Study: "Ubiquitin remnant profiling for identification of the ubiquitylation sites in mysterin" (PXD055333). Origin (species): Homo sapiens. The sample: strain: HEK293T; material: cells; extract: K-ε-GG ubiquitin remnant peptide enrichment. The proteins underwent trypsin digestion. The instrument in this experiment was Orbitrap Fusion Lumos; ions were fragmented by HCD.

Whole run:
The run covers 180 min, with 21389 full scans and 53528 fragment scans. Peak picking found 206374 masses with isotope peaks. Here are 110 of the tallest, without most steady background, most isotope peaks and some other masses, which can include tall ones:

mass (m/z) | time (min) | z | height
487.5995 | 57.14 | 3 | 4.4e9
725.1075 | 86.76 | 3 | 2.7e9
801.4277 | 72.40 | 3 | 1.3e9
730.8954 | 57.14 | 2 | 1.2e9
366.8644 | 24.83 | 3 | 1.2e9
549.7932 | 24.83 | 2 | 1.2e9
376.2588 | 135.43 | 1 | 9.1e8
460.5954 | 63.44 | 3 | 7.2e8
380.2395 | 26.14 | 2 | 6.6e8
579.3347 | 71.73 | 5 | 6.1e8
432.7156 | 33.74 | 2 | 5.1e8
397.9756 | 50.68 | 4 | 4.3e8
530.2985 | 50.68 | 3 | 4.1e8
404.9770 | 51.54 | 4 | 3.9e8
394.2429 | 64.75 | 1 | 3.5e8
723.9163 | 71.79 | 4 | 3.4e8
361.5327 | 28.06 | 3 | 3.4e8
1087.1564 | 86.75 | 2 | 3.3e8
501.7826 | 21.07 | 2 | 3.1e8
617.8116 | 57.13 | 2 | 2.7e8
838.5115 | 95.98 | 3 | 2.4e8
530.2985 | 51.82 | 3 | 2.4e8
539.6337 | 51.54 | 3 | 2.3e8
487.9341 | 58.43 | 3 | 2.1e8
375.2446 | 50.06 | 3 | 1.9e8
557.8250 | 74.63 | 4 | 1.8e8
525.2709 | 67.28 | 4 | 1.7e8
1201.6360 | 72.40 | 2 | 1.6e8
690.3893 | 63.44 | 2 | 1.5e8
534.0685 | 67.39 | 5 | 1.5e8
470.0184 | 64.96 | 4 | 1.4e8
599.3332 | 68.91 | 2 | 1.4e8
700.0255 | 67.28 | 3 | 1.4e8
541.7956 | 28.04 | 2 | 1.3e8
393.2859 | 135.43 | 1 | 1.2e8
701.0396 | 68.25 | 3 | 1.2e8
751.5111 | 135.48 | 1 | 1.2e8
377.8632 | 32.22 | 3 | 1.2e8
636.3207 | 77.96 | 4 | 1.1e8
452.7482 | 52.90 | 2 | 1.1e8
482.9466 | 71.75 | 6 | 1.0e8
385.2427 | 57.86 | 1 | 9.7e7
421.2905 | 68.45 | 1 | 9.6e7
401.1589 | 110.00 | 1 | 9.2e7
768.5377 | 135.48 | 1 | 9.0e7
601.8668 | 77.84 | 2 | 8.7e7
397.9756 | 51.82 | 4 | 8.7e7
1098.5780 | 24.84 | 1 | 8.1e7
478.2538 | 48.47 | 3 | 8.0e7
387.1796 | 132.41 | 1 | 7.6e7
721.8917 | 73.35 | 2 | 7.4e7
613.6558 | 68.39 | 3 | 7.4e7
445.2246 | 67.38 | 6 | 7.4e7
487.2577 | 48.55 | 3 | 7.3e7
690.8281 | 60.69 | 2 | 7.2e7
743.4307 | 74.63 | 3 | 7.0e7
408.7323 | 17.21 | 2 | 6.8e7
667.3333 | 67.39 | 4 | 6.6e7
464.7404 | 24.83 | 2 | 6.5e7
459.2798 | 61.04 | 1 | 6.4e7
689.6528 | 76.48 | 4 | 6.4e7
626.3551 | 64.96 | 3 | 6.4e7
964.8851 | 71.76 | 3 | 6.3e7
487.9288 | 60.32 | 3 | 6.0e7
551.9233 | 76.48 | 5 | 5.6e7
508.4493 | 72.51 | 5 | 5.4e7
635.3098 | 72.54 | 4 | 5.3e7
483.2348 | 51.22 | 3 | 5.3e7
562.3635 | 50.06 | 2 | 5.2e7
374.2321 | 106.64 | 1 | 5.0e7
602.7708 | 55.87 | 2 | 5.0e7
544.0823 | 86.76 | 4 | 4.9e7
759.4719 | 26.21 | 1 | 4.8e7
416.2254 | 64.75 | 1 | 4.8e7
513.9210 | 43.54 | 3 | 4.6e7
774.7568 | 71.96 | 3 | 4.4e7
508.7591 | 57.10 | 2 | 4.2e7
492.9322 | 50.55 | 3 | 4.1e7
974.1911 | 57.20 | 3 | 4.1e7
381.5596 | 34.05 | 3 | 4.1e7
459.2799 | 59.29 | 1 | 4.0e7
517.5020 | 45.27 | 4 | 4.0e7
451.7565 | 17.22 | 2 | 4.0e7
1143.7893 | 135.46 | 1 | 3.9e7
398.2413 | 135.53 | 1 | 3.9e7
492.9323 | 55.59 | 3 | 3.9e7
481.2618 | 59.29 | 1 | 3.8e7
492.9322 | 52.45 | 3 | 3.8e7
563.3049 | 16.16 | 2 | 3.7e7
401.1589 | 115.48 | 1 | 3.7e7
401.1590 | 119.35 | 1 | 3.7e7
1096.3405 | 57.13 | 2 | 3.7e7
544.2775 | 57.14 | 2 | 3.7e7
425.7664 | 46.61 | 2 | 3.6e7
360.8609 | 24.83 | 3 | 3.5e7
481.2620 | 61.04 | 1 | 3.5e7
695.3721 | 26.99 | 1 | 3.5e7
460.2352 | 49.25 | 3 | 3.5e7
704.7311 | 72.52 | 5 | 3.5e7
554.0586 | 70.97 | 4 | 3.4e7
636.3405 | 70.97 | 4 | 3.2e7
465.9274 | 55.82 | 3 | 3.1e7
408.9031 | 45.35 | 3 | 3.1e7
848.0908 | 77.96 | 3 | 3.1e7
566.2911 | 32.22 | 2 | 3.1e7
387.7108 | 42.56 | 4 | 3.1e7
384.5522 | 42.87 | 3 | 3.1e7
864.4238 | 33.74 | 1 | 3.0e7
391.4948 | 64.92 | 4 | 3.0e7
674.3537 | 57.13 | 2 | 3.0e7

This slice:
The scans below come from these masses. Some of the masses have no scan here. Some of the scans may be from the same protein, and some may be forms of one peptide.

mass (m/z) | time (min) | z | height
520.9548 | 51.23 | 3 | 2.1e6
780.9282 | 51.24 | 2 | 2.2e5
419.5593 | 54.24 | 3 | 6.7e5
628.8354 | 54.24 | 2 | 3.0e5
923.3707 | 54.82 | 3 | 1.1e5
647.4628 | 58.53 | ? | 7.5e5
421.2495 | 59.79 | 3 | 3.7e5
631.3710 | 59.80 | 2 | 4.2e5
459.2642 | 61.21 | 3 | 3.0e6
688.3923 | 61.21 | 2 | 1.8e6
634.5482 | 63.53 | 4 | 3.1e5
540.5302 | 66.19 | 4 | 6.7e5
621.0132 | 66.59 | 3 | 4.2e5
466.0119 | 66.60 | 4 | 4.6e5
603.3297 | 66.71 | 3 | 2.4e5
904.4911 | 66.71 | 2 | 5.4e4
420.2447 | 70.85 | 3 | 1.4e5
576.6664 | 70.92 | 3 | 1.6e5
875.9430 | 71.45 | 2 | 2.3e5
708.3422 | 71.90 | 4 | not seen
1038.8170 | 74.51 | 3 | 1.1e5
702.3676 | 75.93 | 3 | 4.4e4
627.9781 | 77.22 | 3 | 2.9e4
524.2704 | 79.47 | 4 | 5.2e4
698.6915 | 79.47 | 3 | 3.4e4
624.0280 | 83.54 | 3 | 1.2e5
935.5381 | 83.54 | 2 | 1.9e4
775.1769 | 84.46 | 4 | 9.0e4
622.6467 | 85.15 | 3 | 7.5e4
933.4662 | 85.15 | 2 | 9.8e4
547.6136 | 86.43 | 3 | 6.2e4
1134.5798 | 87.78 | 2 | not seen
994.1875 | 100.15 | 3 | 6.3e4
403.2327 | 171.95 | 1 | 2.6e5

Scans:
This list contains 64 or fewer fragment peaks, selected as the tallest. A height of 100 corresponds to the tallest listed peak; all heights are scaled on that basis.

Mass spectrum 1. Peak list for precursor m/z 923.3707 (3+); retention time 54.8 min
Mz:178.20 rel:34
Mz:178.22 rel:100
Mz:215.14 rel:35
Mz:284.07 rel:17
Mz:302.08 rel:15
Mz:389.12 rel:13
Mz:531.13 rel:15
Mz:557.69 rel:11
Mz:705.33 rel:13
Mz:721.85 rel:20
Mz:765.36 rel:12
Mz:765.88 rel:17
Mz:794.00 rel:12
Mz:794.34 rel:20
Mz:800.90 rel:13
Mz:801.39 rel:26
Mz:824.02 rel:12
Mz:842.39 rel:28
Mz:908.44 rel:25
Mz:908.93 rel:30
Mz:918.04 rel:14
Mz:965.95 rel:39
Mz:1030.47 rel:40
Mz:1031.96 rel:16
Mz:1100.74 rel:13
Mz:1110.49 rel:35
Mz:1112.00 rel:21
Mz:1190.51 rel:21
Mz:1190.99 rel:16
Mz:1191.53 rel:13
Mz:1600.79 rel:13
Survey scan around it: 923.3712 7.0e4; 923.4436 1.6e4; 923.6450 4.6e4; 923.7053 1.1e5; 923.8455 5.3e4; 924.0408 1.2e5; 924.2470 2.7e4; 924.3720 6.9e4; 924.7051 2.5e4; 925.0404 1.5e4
Annotated peaks: no assignments
Best match: none found

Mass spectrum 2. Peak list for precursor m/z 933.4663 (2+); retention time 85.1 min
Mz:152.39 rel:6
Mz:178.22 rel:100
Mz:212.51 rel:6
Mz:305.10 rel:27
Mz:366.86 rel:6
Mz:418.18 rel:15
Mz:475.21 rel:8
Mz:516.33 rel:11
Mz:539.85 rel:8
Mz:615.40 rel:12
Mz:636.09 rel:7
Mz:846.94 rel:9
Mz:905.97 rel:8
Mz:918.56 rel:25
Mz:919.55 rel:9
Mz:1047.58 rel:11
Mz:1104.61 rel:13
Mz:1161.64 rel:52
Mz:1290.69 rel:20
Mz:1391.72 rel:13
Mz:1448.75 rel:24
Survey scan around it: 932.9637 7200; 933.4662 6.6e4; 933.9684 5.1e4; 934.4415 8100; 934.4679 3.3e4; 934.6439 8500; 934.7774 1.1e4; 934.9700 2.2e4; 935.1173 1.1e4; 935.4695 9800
Annotated peaks:
1161.64	y10
305.10	b2
918.56	y7
1448.75	y13
1290.69	y11
418.18	b3
1391.72	y12
1104.61	y9
615.40	y4
1047.58	y8
516.33	y3
846.94	y15++
475.21	b4
Best match: [+42.0106]-MMLGTEGGEGFVVK[+114.0429]VR [99%]
Protein: Heterogeneous nuclear ribonucleoprotein H (HNRNPH1, P31943)

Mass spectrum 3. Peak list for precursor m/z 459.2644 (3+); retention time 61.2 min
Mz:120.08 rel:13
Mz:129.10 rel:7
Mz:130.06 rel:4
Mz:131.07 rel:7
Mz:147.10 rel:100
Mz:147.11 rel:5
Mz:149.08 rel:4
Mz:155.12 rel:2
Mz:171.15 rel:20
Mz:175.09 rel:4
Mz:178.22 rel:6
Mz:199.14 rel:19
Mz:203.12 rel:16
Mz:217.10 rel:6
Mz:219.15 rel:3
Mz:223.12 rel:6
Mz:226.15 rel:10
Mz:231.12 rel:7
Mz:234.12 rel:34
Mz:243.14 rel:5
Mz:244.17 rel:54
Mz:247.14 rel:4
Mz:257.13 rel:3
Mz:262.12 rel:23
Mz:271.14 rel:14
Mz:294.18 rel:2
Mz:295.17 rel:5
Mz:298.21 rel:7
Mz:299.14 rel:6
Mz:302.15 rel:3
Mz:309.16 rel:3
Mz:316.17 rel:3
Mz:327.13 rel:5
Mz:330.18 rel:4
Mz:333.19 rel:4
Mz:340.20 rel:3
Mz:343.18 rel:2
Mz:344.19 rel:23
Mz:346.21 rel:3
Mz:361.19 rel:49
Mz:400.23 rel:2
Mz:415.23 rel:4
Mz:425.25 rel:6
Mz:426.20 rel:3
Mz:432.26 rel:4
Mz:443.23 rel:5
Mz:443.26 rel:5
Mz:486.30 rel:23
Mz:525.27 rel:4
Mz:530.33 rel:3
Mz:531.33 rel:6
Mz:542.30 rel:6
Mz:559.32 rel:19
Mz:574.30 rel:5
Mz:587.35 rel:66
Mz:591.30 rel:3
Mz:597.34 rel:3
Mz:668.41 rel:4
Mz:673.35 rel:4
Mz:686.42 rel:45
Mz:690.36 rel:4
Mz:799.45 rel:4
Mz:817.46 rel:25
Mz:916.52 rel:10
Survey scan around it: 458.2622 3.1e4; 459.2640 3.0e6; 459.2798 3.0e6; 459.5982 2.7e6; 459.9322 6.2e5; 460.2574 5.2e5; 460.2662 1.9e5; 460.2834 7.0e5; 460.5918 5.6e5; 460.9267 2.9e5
Annotated peaks:
587.35	y4
244.17	y2
361.19	b3
686.42	y5
234.12	a2
817.46	y6
344.19	int TK[+114.0429]
486.30	y3
262.12	b2
171.15	int VV-CO
559.32	b5
199.14	int VV
120.08	immonium F
916.52	y7
226.15	y2-H2O
231.12	int VM
129.10	y1-H2O
298.21	int VVV
425.25	int VTK[+114.0429]-H2O
542.30	b5-NH3
531.33	a5
443.26	int VTK[+114.0429]
147.11	y1
443.23	b4-NH3
330.18	int VVM
690.36	b6
247.14	int FV
333.19	a3
668.41	y5-H2O
799.45	y6-H2O
219.15	int FV-CO
340.20	int K[+114.0429]P
346.21	int FVV
294.18	y4++
343.18	b3-H2O
400.23	y6-H2O++
Best match: NFVVVMVTK[+114.0429]PK [99%]
Protein: UV excision repair protein RAD23 homolog B (RAD23B, P54727)

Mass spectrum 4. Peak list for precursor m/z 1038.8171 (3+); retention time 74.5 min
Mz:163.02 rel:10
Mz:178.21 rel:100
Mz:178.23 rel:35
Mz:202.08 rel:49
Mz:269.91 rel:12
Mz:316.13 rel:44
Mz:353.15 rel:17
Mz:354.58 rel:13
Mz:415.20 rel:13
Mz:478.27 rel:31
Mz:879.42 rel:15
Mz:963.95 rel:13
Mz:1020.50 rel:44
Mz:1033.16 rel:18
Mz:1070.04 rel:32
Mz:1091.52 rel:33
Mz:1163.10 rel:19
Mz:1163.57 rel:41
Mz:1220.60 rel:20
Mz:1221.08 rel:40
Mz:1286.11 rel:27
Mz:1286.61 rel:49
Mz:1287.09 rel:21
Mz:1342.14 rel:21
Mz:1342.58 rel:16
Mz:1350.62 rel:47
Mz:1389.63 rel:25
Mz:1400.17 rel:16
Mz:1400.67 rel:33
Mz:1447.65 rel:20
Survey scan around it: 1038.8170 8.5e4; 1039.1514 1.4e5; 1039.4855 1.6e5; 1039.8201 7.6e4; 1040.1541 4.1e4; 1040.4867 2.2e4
Annotated peaks:
202.08	b2
1286.61	y22++ isotope
1350.62	y23++
316.13	b3
1020.50	y18++
1091.52	y10
1400.67	y24++ isotope
1070.04	y19++
478.27	y4
1286.11	y22++
1389.63	y13
1342.14	y23-NH3++
1220.60	y21++
1033.16	parent-NH3+++
1400.17	y24++
879.42	y8
415.20	b4
963.95	y17++
Best match: SNNVEMDWVLK[+114.0429]HTGPNSPDTANDGFVR [90%]
Protein: Heterogeneous nuclear ribonucleoprotein H (HNRNPH1, P31943)

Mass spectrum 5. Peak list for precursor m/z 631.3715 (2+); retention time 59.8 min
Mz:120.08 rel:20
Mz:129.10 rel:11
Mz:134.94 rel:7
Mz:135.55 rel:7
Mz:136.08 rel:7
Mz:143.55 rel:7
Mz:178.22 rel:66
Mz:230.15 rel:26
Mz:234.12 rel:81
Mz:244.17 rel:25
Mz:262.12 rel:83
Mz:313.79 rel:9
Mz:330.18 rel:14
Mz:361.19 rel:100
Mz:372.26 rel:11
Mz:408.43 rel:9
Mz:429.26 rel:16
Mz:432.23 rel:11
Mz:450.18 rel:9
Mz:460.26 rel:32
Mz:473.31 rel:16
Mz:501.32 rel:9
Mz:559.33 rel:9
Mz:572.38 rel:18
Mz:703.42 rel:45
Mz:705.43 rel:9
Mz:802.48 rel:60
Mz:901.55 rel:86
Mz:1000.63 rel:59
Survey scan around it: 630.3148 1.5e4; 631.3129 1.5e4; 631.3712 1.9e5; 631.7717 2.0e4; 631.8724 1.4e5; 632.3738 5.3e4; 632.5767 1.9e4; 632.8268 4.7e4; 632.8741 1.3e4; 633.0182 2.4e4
Compared with scan 3, the neutral mass is about 114.04 Da lighter. Shared peaks include scan 3's b2, b3, b5 and y2. Shifted by that mass: scan 3's y3 to 372.26, y4 to 473.31, y5 to 572.38, y6 to 703.42, y7 to 802.48.
Annotated peaks:
361.19	b3
901.55	y8
262.12	b2
234.12	a2
802.48	y7
1000.63	y9
703.42	y6
460.26	b4
230.15	int TK
244.17	y2
120.08	immonium F
572.38	y5
429.26	int VVVM
473.31	y4
330.18	int VVM
129.10	y1-H2O
372.26	y3
559.33	b5
Best match: NFVVVMVTKPK [99%]
Protein: UV excision repair protein RAD23 homolog B (RAD23B, P54727)

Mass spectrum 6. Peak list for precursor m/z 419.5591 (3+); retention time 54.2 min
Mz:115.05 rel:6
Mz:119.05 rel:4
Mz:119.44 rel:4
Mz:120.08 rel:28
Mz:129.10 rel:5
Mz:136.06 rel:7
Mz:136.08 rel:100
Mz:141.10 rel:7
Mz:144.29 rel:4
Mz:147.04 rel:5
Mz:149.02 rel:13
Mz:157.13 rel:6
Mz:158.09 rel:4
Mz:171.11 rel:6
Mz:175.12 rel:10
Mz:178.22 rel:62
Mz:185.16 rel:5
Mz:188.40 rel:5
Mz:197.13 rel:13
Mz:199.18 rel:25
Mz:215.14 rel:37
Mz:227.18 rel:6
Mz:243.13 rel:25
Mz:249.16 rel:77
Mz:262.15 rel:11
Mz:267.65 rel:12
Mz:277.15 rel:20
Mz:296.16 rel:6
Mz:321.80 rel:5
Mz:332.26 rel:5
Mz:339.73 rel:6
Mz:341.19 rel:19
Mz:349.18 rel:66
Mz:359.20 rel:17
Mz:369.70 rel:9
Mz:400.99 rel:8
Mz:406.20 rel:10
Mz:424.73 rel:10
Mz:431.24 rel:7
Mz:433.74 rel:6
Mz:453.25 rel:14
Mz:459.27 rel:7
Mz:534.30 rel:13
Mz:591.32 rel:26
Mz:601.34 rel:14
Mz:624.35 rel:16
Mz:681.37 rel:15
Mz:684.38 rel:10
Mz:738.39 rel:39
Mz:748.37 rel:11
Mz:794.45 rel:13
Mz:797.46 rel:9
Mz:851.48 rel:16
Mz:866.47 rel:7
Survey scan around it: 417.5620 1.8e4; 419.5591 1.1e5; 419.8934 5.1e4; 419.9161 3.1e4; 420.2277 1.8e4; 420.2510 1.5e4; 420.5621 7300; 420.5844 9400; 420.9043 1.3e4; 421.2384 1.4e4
Annotated peaks:
136.08	immonium Y
249.16	a2
349.18	y3
738.39	y5
215.14	int IE-CO
120.08	immonium F
591.32	y4
243.13	int IE
277.15	b2
851.48	y6
262.15	y2
175.12	y1
406.20	b3
369.70	y5++
296.16	y4++
158.09	y1-NH3
Best match: YIEIFK[+114.0429]SSR [99%]
Protein: Heterogeneous nuclear ribonucleoprotein H (HNRNPH1, P31943) (or a close relative)

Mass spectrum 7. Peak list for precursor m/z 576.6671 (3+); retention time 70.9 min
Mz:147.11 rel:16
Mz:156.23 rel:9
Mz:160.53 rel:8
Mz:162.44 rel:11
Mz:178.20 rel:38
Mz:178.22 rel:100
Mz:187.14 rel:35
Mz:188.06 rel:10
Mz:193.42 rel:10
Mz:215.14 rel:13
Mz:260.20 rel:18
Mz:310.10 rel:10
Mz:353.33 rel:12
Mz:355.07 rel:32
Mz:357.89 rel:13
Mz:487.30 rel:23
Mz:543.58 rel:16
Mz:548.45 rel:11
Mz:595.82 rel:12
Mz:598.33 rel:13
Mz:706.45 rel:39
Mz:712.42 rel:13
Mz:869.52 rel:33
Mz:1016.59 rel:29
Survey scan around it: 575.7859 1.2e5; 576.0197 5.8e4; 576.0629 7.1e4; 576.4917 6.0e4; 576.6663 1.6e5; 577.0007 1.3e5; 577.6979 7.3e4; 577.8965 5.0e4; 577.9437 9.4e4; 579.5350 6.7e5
Annotated peaks:
706.45	y6
869.52	y7
1016.59	y8
260.20	y2
147.11	y1
712.42	b6
Best match: KQAAAK[+114.0429]FYSFLVLK [70%]; else K[+114.0429]QAAAKFYSFLVLK [15%]
Same sequence; the site is what is uncertain.
Protein: Double-strand-break repair protein rad21 homolog (RAD21, O60216) (or a close relative)

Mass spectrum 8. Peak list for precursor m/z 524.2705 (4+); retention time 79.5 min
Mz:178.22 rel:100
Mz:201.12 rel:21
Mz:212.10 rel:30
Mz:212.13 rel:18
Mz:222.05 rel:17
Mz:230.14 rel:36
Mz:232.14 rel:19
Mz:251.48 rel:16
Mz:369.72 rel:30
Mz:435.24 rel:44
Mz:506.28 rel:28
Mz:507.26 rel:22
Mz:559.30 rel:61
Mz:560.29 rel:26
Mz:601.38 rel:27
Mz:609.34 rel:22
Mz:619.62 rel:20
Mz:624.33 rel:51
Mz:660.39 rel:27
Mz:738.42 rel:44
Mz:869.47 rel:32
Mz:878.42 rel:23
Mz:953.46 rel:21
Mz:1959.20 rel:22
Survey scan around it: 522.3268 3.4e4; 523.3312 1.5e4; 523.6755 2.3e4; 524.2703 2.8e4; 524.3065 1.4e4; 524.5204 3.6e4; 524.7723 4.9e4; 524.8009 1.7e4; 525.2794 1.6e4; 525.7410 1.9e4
Annotated peaks:
559.30	y9++
435.24	y7++
738.42	y6
869.47	y7
369.72	y6++
212.10	b2
601.38	y5
878.42	b7
Best match: NPK[+114.0429]GFGYVTFMHLEALR [90%]
Protein: TNF receptor-associated factor 6 (TRAF6, Q9Y4K3)

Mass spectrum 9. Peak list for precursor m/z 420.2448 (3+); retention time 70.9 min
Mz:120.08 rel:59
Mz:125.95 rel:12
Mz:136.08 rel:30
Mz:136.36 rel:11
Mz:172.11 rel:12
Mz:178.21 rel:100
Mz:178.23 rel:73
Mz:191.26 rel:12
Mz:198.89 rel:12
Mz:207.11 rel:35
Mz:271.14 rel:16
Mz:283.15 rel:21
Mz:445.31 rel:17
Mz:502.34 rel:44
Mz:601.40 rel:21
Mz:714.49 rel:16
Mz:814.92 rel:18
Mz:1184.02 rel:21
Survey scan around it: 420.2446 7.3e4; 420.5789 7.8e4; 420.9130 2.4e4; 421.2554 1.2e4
Annotated peaks:
120.08	immonium F
502.34	y3
136.08	immonium Y
283.15	a2
601.40	y4
714.49	y5
Best match: FYSFLVLK[+114.0429]K [80%]; else FYSFLVLKK[+114.0429] [10%]
Same sequence; the site is what is uncertain.
Protein: Double-strand-break repair protein rad21 homolog (RAD21, O60216) (or a close relative)

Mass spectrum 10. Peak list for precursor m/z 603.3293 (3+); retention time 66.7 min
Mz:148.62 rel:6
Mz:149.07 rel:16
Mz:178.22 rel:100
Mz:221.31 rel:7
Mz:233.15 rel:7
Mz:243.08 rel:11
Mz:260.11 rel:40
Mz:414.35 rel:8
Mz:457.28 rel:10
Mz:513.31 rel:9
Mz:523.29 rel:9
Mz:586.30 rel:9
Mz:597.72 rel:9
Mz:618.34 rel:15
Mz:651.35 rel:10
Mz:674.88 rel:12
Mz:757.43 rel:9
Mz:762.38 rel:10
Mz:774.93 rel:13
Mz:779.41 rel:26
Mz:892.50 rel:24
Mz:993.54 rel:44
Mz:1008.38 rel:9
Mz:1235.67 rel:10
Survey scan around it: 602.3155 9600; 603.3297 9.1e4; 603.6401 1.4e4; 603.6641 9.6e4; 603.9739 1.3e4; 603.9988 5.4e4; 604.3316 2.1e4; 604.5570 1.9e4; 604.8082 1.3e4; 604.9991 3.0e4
Annotated peaks:
993.54	y8
260.11	b2
779.41	y6
892.50	y7
618.34	y9++
774.93	y12++
674.88	y10++
243.08	b2-NH3
651.35	y5
762.38	y6-NH3
1235.67	y9
457.28	int TLK[+114.0429]
523.29	y4
Best match: MQVTLK[+114.0429]TLQQQTFK [99%]
Protein: UV excision repair protein RAD23 homolog B (RAD23B, P54727)

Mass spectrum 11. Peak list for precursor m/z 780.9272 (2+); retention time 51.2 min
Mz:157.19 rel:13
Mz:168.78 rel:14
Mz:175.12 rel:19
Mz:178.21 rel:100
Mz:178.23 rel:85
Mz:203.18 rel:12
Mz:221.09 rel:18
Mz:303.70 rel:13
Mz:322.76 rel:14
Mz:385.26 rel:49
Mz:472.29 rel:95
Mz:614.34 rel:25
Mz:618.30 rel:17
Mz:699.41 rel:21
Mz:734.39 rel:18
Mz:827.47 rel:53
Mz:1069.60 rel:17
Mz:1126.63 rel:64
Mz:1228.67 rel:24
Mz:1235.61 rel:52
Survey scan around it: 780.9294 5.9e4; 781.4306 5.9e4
Annotated peaks:
472.29	y4
1126.63	y9
827.47	y7
385.26	y3
614.34	y10++
699.41	y6
175.12	y1
734.39	b6
221.09	b2
1069.60	y8
Best match: YGLTGK[+114.0429]QQVSPIR [99%]
Protein: ATP-binding cassette sub-family F member 2 (ABCF2, Q9UG63)

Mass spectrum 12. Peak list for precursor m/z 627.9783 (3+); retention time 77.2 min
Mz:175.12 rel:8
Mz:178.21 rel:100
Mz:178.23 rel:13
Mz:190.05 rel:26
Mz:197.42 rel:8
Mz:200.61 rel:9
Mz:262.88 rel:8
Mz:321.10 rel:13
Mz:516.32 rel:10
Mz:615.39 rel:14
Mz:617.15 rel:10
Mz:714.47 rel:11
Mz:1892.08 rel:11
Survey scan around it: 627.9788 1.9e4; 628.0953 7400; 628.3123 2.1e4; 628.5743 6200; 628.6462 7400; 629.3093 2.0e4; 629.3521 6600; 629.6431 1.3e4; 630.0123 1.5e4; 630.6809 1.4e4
Against scan 2, this peptide measures about 16.00 Da heavier. The peaks in common include that scan's y3 and y4. Moved by the same mass: scan 2's b2 to 321.10.
Annotated peaks:
190.05	b1
615.39	y4
321.10	b2
714.47	y5
516.32	y3
175.12	y1
Best match: [+42.0106]-M[+15.9949]MLGTEGGEGFVVK[+114.0429]VR [70%]; else [+42.0106]-MM[+15.9949]LGTEGGEGFVVK[+114.0429]VR [15%]
Same sequence; the site is what is uncertain.
Protein: Heterogeneous nuclear ribonucleoprotein H (HNRNPH1, P31943)

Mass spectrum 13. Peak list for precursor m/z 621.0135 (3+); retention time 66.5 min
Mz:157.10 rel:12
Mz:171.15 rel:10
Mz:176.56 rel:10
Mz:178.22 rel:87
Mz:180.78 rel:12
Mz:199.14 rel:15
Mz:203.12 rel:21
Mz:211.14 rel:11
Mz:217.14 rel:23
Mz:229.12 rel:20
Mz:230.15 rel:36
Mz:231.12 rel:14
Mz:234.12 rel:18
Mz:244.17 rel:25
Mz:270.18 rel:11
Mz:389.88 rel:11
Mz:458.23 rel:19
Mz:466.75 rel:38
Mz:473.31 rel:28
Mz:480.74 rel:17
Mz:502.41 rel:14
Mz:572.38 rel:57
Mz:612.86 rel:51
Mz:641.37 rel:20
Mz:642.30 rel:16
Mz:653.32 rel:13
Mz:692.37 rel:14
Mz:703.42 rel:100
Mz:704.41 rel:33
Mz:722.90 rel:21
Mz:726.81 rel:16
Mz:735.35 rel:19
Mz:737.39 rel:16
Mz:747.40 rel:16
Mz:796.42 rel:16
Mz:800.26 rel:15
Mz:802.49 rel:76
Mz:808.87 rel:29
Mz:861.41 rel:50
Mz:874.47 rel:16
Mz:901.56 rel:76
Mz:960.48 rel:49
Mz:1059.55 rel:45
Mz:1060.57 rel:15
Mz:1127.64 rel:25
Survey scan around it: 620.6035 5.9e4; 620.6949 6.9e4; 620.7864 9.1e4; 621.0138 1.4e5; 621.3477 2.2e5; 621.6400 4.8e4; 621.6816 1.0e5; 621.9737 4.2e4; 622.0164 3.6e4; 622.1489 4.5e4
Relative to scan 5, this peptide measures about 599.29 Da heavier. Shared peaks include scan 5's y2, y4, y5, y6, y7 and y8. Moved by the same mass: that scan's b2 to 861.41 (b6 here), b3 to 960.48 (b7 here), b4 to 1059.55 (b8 here).
Annotated peaks:
703.42	y6
802.49	y7
901.56	y8
572.38	y5
861.41	b6
960.48	b7
1059.55	b8
230.15	int TK
473.31	y4
244.17	y2
203.12	int VM-CO
229.12	b2
480.74	b7++
874.47	y14++
199.14	int VV
231.12	int VM
171.15	int VV-CO
Best match: IDEK[+114.0429]NFVVVMVTKPK [99%]
Protein: UV excision repair protein RAD23 homolog B (RAD23B, P54727)

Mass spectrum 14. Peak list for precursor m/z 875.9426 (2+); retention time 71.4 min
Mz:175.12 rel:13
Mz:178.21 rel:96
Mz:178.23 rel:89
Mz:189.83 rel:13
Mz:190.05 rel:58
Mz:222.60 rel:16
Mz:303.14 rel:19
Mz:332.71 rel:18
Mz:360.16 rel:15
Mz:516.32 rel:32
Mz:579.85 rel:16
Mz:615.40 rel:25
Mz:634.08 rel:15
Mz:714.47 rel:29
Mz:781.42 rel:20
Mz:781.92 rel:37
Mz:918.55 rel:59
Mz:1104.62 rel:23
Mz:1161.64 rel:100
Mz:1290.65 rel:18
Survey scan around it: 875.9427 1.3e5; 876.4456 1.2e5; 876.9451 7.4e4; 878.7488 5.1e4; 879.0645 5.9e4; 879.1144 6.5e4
Relative to scan 2, the neutral mass is about 115.05 Da lighter. Recurring here: scan 2's y3, y4, y7, y9 and y10. Shifted by that mass: that scan's b2 to 190.05 (b1 here), b3 to 303.14 (b2 here), b4 to 360.16 (b3 here).
Annotated peaks:
1161.64	y10
918.55	y7
190.05	b1
781.92	y14++ isotope
516.32	y3
714.47	y5
615.40	y4
1104.62	y9
781.42	y14++
303.14	b2
360.16	b3
175.12	y1
Best match: [+42.0106]-M[+15.9949]LGTEGGEGFVVK[+114.0429]VR [99%]
Protein: Heterogeneous nuclear ribonucleoprotein H (HNRNPH1, P31943)

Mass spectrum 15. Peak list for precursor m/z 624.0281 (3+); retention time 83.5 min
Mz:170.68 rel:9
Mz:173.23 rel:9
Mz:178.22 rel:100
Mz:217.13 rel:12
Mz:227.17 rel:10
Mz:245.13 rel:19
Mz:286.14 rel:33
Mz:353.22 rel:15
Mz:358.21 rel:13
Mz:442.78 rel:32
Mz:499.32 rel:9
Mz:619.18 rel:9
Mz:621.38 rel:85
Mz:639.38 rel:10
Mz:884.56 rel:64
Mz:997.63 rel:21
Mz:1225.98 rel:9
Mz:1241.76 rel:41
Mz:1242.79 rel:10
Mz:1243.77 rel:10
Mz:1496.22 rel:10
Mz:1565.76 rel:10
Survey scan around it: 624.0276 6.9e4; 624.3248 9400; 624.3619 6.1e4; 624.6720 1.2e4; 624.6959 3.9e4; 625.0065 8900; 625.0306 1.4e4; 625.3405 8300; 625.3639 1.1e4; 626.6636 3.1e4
Annotated peaks:
621.38	y10++
884.56	y7
1241.76	y10
286.14	b3
442.78	y7++
997.63	y8
245.13	int PF
358.21	int PFL
217.13	int PF-CO
227.17	int LI
499.32	y8++
Best match: GDLITEPFLPK[+114.0429]SVLVK [85%]
Protein: Isoform 4 of UDP-galactose translocator (SLC35A2, P78381-4) (or a close relative)

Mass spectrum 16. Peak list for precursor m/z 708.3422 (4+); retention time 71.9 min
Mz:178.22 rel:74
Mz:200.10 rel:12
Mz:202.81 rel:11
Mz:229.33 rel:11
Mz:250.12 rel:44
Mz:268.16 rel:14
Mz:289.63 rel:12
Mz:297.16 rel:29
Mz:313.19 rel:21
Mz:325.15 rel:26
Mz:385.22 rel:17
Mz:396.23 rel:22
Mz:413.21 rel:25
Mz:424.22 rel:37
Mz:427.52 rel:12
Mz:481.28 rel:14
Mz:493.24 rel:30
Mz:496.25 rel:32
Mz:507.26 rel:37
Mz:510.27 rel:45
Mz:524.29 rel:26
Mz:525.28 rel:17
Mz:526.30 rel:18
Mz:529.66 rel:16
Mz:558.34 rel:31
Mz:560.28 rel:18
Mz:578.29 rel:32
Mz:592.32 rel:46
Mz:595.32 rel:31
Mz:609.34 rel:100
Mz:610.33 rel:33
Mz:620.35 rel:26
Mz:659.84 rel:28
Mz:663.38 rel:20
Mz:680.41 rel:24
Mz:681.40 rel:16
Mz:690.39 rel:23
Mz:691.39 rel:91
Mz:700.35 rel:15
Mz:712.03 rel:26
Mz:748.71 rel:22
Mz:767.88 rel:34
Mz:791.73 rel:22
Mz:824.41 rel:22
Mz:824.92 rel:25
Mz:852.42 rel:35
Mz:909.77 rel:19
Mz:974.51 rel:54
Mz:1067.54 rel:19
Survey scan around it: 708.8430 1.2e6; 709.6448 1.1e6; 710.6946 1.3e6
Annotated peaks: no assignments
Best match: no peptide assigned

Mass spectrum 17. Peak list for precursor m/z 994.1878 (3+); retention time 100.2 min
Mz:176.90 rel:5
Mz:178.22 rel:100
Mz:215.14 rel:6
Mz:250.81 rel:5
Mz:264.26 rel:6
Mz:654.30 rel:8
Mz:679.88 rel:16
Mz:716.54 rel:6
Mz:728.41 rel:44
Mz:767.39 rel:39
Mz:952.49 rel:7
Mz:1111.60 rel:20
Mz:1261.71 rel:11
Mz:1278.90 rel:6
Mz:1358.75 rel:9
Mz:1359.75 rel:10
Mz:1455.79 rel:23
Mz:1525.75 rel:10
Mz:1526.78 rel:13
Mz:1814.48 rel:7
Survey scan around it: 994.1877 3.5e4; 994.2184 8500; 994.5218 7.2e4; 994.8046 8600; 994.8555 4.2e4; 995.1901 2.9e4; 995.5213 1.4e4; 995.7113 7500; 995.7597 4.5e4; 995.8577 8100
Annotated peaks:
728.41	y13++
767.39	int PPC[+57.0215]GK[+114.0429]I
1455.79	y13
1111.60	y19++
679.88	y12++
1261.71	y11
1525.75	b12
1359.75	y12 isotope
1358.75	y12
952.49	y8
215.14	b2
Best match: TLSFYFPPC[+57.0215]GK[+114.0429]IPPPVIMVQNVSFK [90%]
Protein: ATP-binding cassette sub-family F member 2 (ABCF2, Q9UG63)

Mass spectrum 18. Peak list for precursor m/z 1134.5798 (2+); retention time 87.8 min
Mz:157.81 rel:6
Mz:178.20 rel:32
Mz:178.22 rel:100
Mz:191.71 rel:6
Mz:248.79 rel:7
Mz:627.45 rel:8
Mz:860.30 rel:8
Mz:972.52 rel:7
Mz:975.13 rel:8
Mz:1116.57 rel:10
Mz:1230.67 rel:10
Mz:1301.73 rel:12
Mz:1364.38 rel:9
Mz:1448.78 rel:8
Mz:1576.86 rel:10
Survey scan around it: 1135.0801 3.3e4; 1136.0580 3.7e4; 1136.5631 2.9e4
Annotated peaks:
1301.73	y11
1576.86	y13
1230.67	y10
1448.78	y12
Best match: STGEAFVQFASQEIAEK[+114.0429]ALK [55%]
Protein: Heterogeneous nuclear ribonucleoprotein H (HNRNPH1, P31943) (or a close relative), if the peptide is right

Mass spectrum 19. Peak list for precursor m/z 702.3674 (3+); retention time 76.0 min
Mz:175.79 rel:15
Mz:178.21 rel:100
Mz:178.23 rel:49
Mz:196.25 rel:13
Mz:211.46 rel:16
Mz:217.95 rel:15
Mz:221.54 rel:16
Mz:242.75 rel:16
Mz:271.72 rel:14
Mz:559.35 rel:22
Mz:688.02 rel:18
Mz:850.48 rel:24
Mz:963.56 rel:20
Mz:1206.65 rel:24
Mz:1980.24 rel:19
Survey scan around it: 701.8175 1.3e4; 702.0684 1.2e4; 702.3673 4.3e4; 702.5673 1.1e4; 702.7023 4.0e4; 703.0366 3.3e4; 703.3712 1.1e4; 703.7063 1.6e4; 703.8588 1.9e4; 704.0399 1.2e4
Annotated peaks:
1206.65	y9
850.48	y6
559.35	y4
963.56	y7
Best match: QTEQADLINELYQGK[+114.0429]LK [85%]
Protein: Ubiquitin carboxyl-terminal hydrolase 47 (USP47, Q96K76)

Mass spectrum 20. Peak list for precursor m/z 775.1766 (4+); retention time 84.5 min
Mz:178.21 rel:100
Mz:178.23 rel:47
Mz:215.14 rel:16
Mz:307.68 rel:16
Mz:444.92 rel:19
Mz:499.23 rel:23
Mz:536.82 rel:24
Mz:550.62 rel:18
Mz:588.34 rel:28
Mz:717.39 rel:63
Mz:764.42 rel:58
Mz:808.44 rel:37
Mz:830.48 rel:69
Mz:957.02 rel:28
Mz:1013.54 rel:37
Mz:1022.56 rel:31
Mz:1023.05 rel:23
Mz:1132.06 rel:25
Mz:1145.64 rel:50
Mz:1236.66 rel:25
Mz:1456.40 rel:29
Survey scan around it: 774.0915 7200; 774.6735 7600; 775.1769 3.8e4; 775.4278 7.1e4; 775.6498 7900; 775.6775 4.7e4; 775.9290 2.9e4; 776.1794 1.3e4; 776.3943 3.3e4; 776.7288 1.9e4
Annotated peaks:
830.48	y7
717.39	y6
1145.64	y20++
808.44	b7
1013.54	b19++
957.02	b18++
588.34	y5
499.23	b4
215.14	int LT
Best match: LPC[+57.0215]QPLVPGPELRPSAAELK[+114.0429]LEALTQR [90%]
Protein: LIM domain-containing protein 1 (LIMD1, Q9UGP4)

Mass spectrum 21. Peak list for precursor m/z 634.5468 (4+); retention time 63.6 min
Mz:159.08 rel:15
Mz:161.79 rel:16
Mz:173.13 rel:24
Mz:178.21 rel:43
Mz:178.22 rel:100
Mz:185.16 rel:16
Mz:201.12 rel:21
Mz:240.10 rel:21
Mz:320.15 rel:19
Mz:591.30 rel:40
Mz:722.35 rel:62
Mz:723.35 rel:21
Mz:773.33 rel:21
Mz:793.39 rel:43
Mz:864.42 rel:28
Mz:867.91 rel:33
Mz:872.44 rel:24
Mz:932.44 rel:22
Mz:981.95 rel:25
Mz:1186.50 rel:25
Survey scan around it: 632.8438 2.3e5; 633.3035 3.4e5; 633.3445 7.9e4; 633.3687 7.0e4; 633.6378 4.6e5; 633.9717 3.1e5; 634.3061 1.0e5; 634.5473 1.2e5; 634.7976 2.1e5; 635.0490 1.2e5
Annotated peaks:
722.35	y5
793.39	y6
591.30	y4
867.91	y15++
864.42	y7
1186.50	b22-NH3++
981.95	y17++
173.13	a2
932.44	y16++
201.12	b2
159.08	int TG
Best match: VTGEADVEFATHEDAVAAMSK[+114.0429]DK [90%]
Protein: Heterogeneous nuclear ribonucleoprotein H (HNRNPH1, P31943)

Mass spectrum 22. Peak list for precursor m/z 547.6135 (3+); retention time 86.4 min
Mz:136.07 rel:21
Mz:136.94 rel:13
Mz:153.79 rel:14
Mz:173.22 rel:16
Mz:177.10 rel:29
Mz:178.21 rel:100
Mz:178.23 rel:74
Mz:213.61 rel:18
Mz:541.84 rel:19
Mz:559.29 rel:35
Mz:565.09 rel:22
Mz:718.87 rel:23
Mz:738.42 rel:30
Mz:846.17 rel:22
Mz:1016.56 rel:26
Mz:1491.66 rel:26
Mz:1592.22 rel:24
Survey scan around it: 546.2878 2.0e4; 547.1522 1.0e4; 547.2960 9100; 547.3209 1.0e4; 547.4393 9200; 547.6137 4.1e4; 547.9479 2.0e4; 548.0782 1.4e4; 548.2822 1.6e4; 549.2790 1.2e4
Annotated peaks:
559.29	y9++
738.42	y6
177.10	a2
718.87	y12++
136.07	immonium Y
Best match: GFGYVTFMHLEALR [60%]
Protein: TNF receptor-associated factor 6 (TRAF6, Q9Y4K3), if the peptide is right

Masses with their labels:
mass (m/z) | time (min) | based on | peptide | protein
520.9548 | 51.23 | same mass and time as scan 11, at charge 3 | YGLTGK[+114.0429]QQVSPIR | ABCF2
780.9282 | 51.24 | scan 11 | YGLTGK[+114.0429]QQVSPIR | ABCF2
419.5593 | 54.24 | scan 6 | YIEIFK[+114.0429]SSR | HNRNPH1 (or a close relative)
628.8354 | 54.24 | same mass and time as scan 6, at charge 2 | YIEIFK[+114.0429]SSR | HNRNPH1 (or a close relative)
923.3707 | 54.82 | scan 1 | no label | -
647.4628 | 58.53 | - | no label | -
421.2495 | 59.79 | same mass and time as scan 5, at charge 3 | NFVVVMVTKPK | RAD23B
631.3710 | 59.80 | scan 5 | NFVVVMVTKPK | RAD23B
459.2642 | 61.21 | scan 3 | NFVVVMVTK[+114.0429]PK | RAD23B
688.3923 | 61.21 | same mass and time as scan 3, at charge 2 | NFVVVMVTK[+114.0429]PK | RAD23B
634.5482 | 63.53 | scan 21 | VTGEADVEFATHEDAVAAMSK[+114.0429]DK | HNRNPH1
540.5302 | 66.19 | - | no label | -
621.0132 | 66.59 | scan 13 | IDEK[+114.0429]NFVVVMVTKPK | RAD23B
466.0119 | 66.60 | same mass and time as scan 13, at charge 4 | IDEK[+114.0429]NFVVVMVTKPK | RAD23B
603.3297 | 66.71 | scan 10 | MQVTLK[+114.0429]TLQQQTFK | RAD23B
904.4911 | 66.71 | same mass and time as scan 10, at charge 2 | MQVTLK[+114.0429]TLQQQTFK | RAD23B
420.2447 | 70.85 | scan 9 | FYSFLVLK[+114.0429]K (site uncertain) | RAD21 (or a close relative)
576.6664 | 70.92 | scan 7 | KQAAAK[+114.0429]FYSFLVLK (site uncertain) | RAD21 (or a close relative)
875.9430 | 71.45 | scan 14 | [+42.0106]-M[+15.9949]LGTEGGEGFVVK[+114.0429]VR | HNRNPH1
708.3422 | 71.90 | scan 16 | no label | -
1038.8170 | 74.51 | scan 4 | SNNVEMDWVLK[+114.0429]HTGPNSPDTANDGFVR | HNRNPH1
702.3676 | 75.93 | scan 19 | QTEQADLINELYQGK[+114.0429]LK | USP47
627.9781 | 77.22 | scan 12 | [+42.0106]-M[+15.9949]MLGTEGGEGFVVK[+114.0429]VR (site uncertain) | HNRNPH1
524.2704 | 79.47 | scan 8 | NPK[+114.0429]GFGYVTFMHLEALR | TRAF6
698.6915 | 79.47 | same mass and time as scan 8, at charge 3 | NPK[+114.0429]GFGYVTFMHLEALR | TRAF6
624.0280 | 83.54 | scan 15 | GDLITEPFLPK[+114.0429]SVLVK | SLC35A2 (or a close relative)
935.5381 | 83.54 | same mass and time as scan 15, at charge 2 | GDLITEPFLPK[+114.0429]SVLVK | SLC35A2 (or a close relative)
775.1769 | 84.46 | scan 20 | LPC[+57.0215]QPLVPGPELRPSAAELK[+114.0429]LEALTQR | LIMD1
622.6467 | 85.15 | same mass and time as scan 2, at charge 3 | [+42.0106]-MMLGTEGGEGFVVK[+114.0429]VR | HNRNPH1
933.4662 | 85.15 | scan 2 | [+42.0106]-MMLGTEGGEGFVVK[+114.0429]VR | HNRNPH1
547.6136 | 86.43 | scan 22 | GFGYVTFMHLEALR (uncertain) | TRAF6, if the peptide is right
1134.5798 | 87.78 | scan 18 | STGEAFVQFASQEIAEK[+114.0429]ALK (uncertain) | HNRNPH1 (or a close relative), if the peptide is right
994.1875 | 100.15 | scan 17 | TLSFYFPPC[+57.0215]GK[+114.0429]IPPPVIMVQNVSFK | ABCF2
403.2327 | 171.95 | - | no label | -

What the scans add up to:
- Scans 2, 4, 6, 12, 14 and 21: 5 peptides of Heterogeneous nuclear ribonucleoprotein H (HNRNPH1, P31943). These scans cover residues 1-16, 88-114, 180-188 and 327-349 of its 449 residues. 1 of the peptides could also come from a close relative. Scan 18 may belong here too.
- Scans 3, 5, 10 and 13: 3 peptides of UV excision repair protein RAD23 homolog B (RAD23B, P54727). These scans cover residues 1-14 and 64-78 of its 409 residues.
- Scans 7 and 9: 2 peptides of Double-strand-break repair protein rad21 homolog (RAD21, O60216). These scans cover residues 591-605 of its 631 residues. Each could also come from a close relative.
- Scans 11 and 17: 2 peptides of ATP-binding cassette sub-family F member 2 (ABCF2, Q9UG63). These scans cover residues 380-404 and 503-515 of its 623 residues.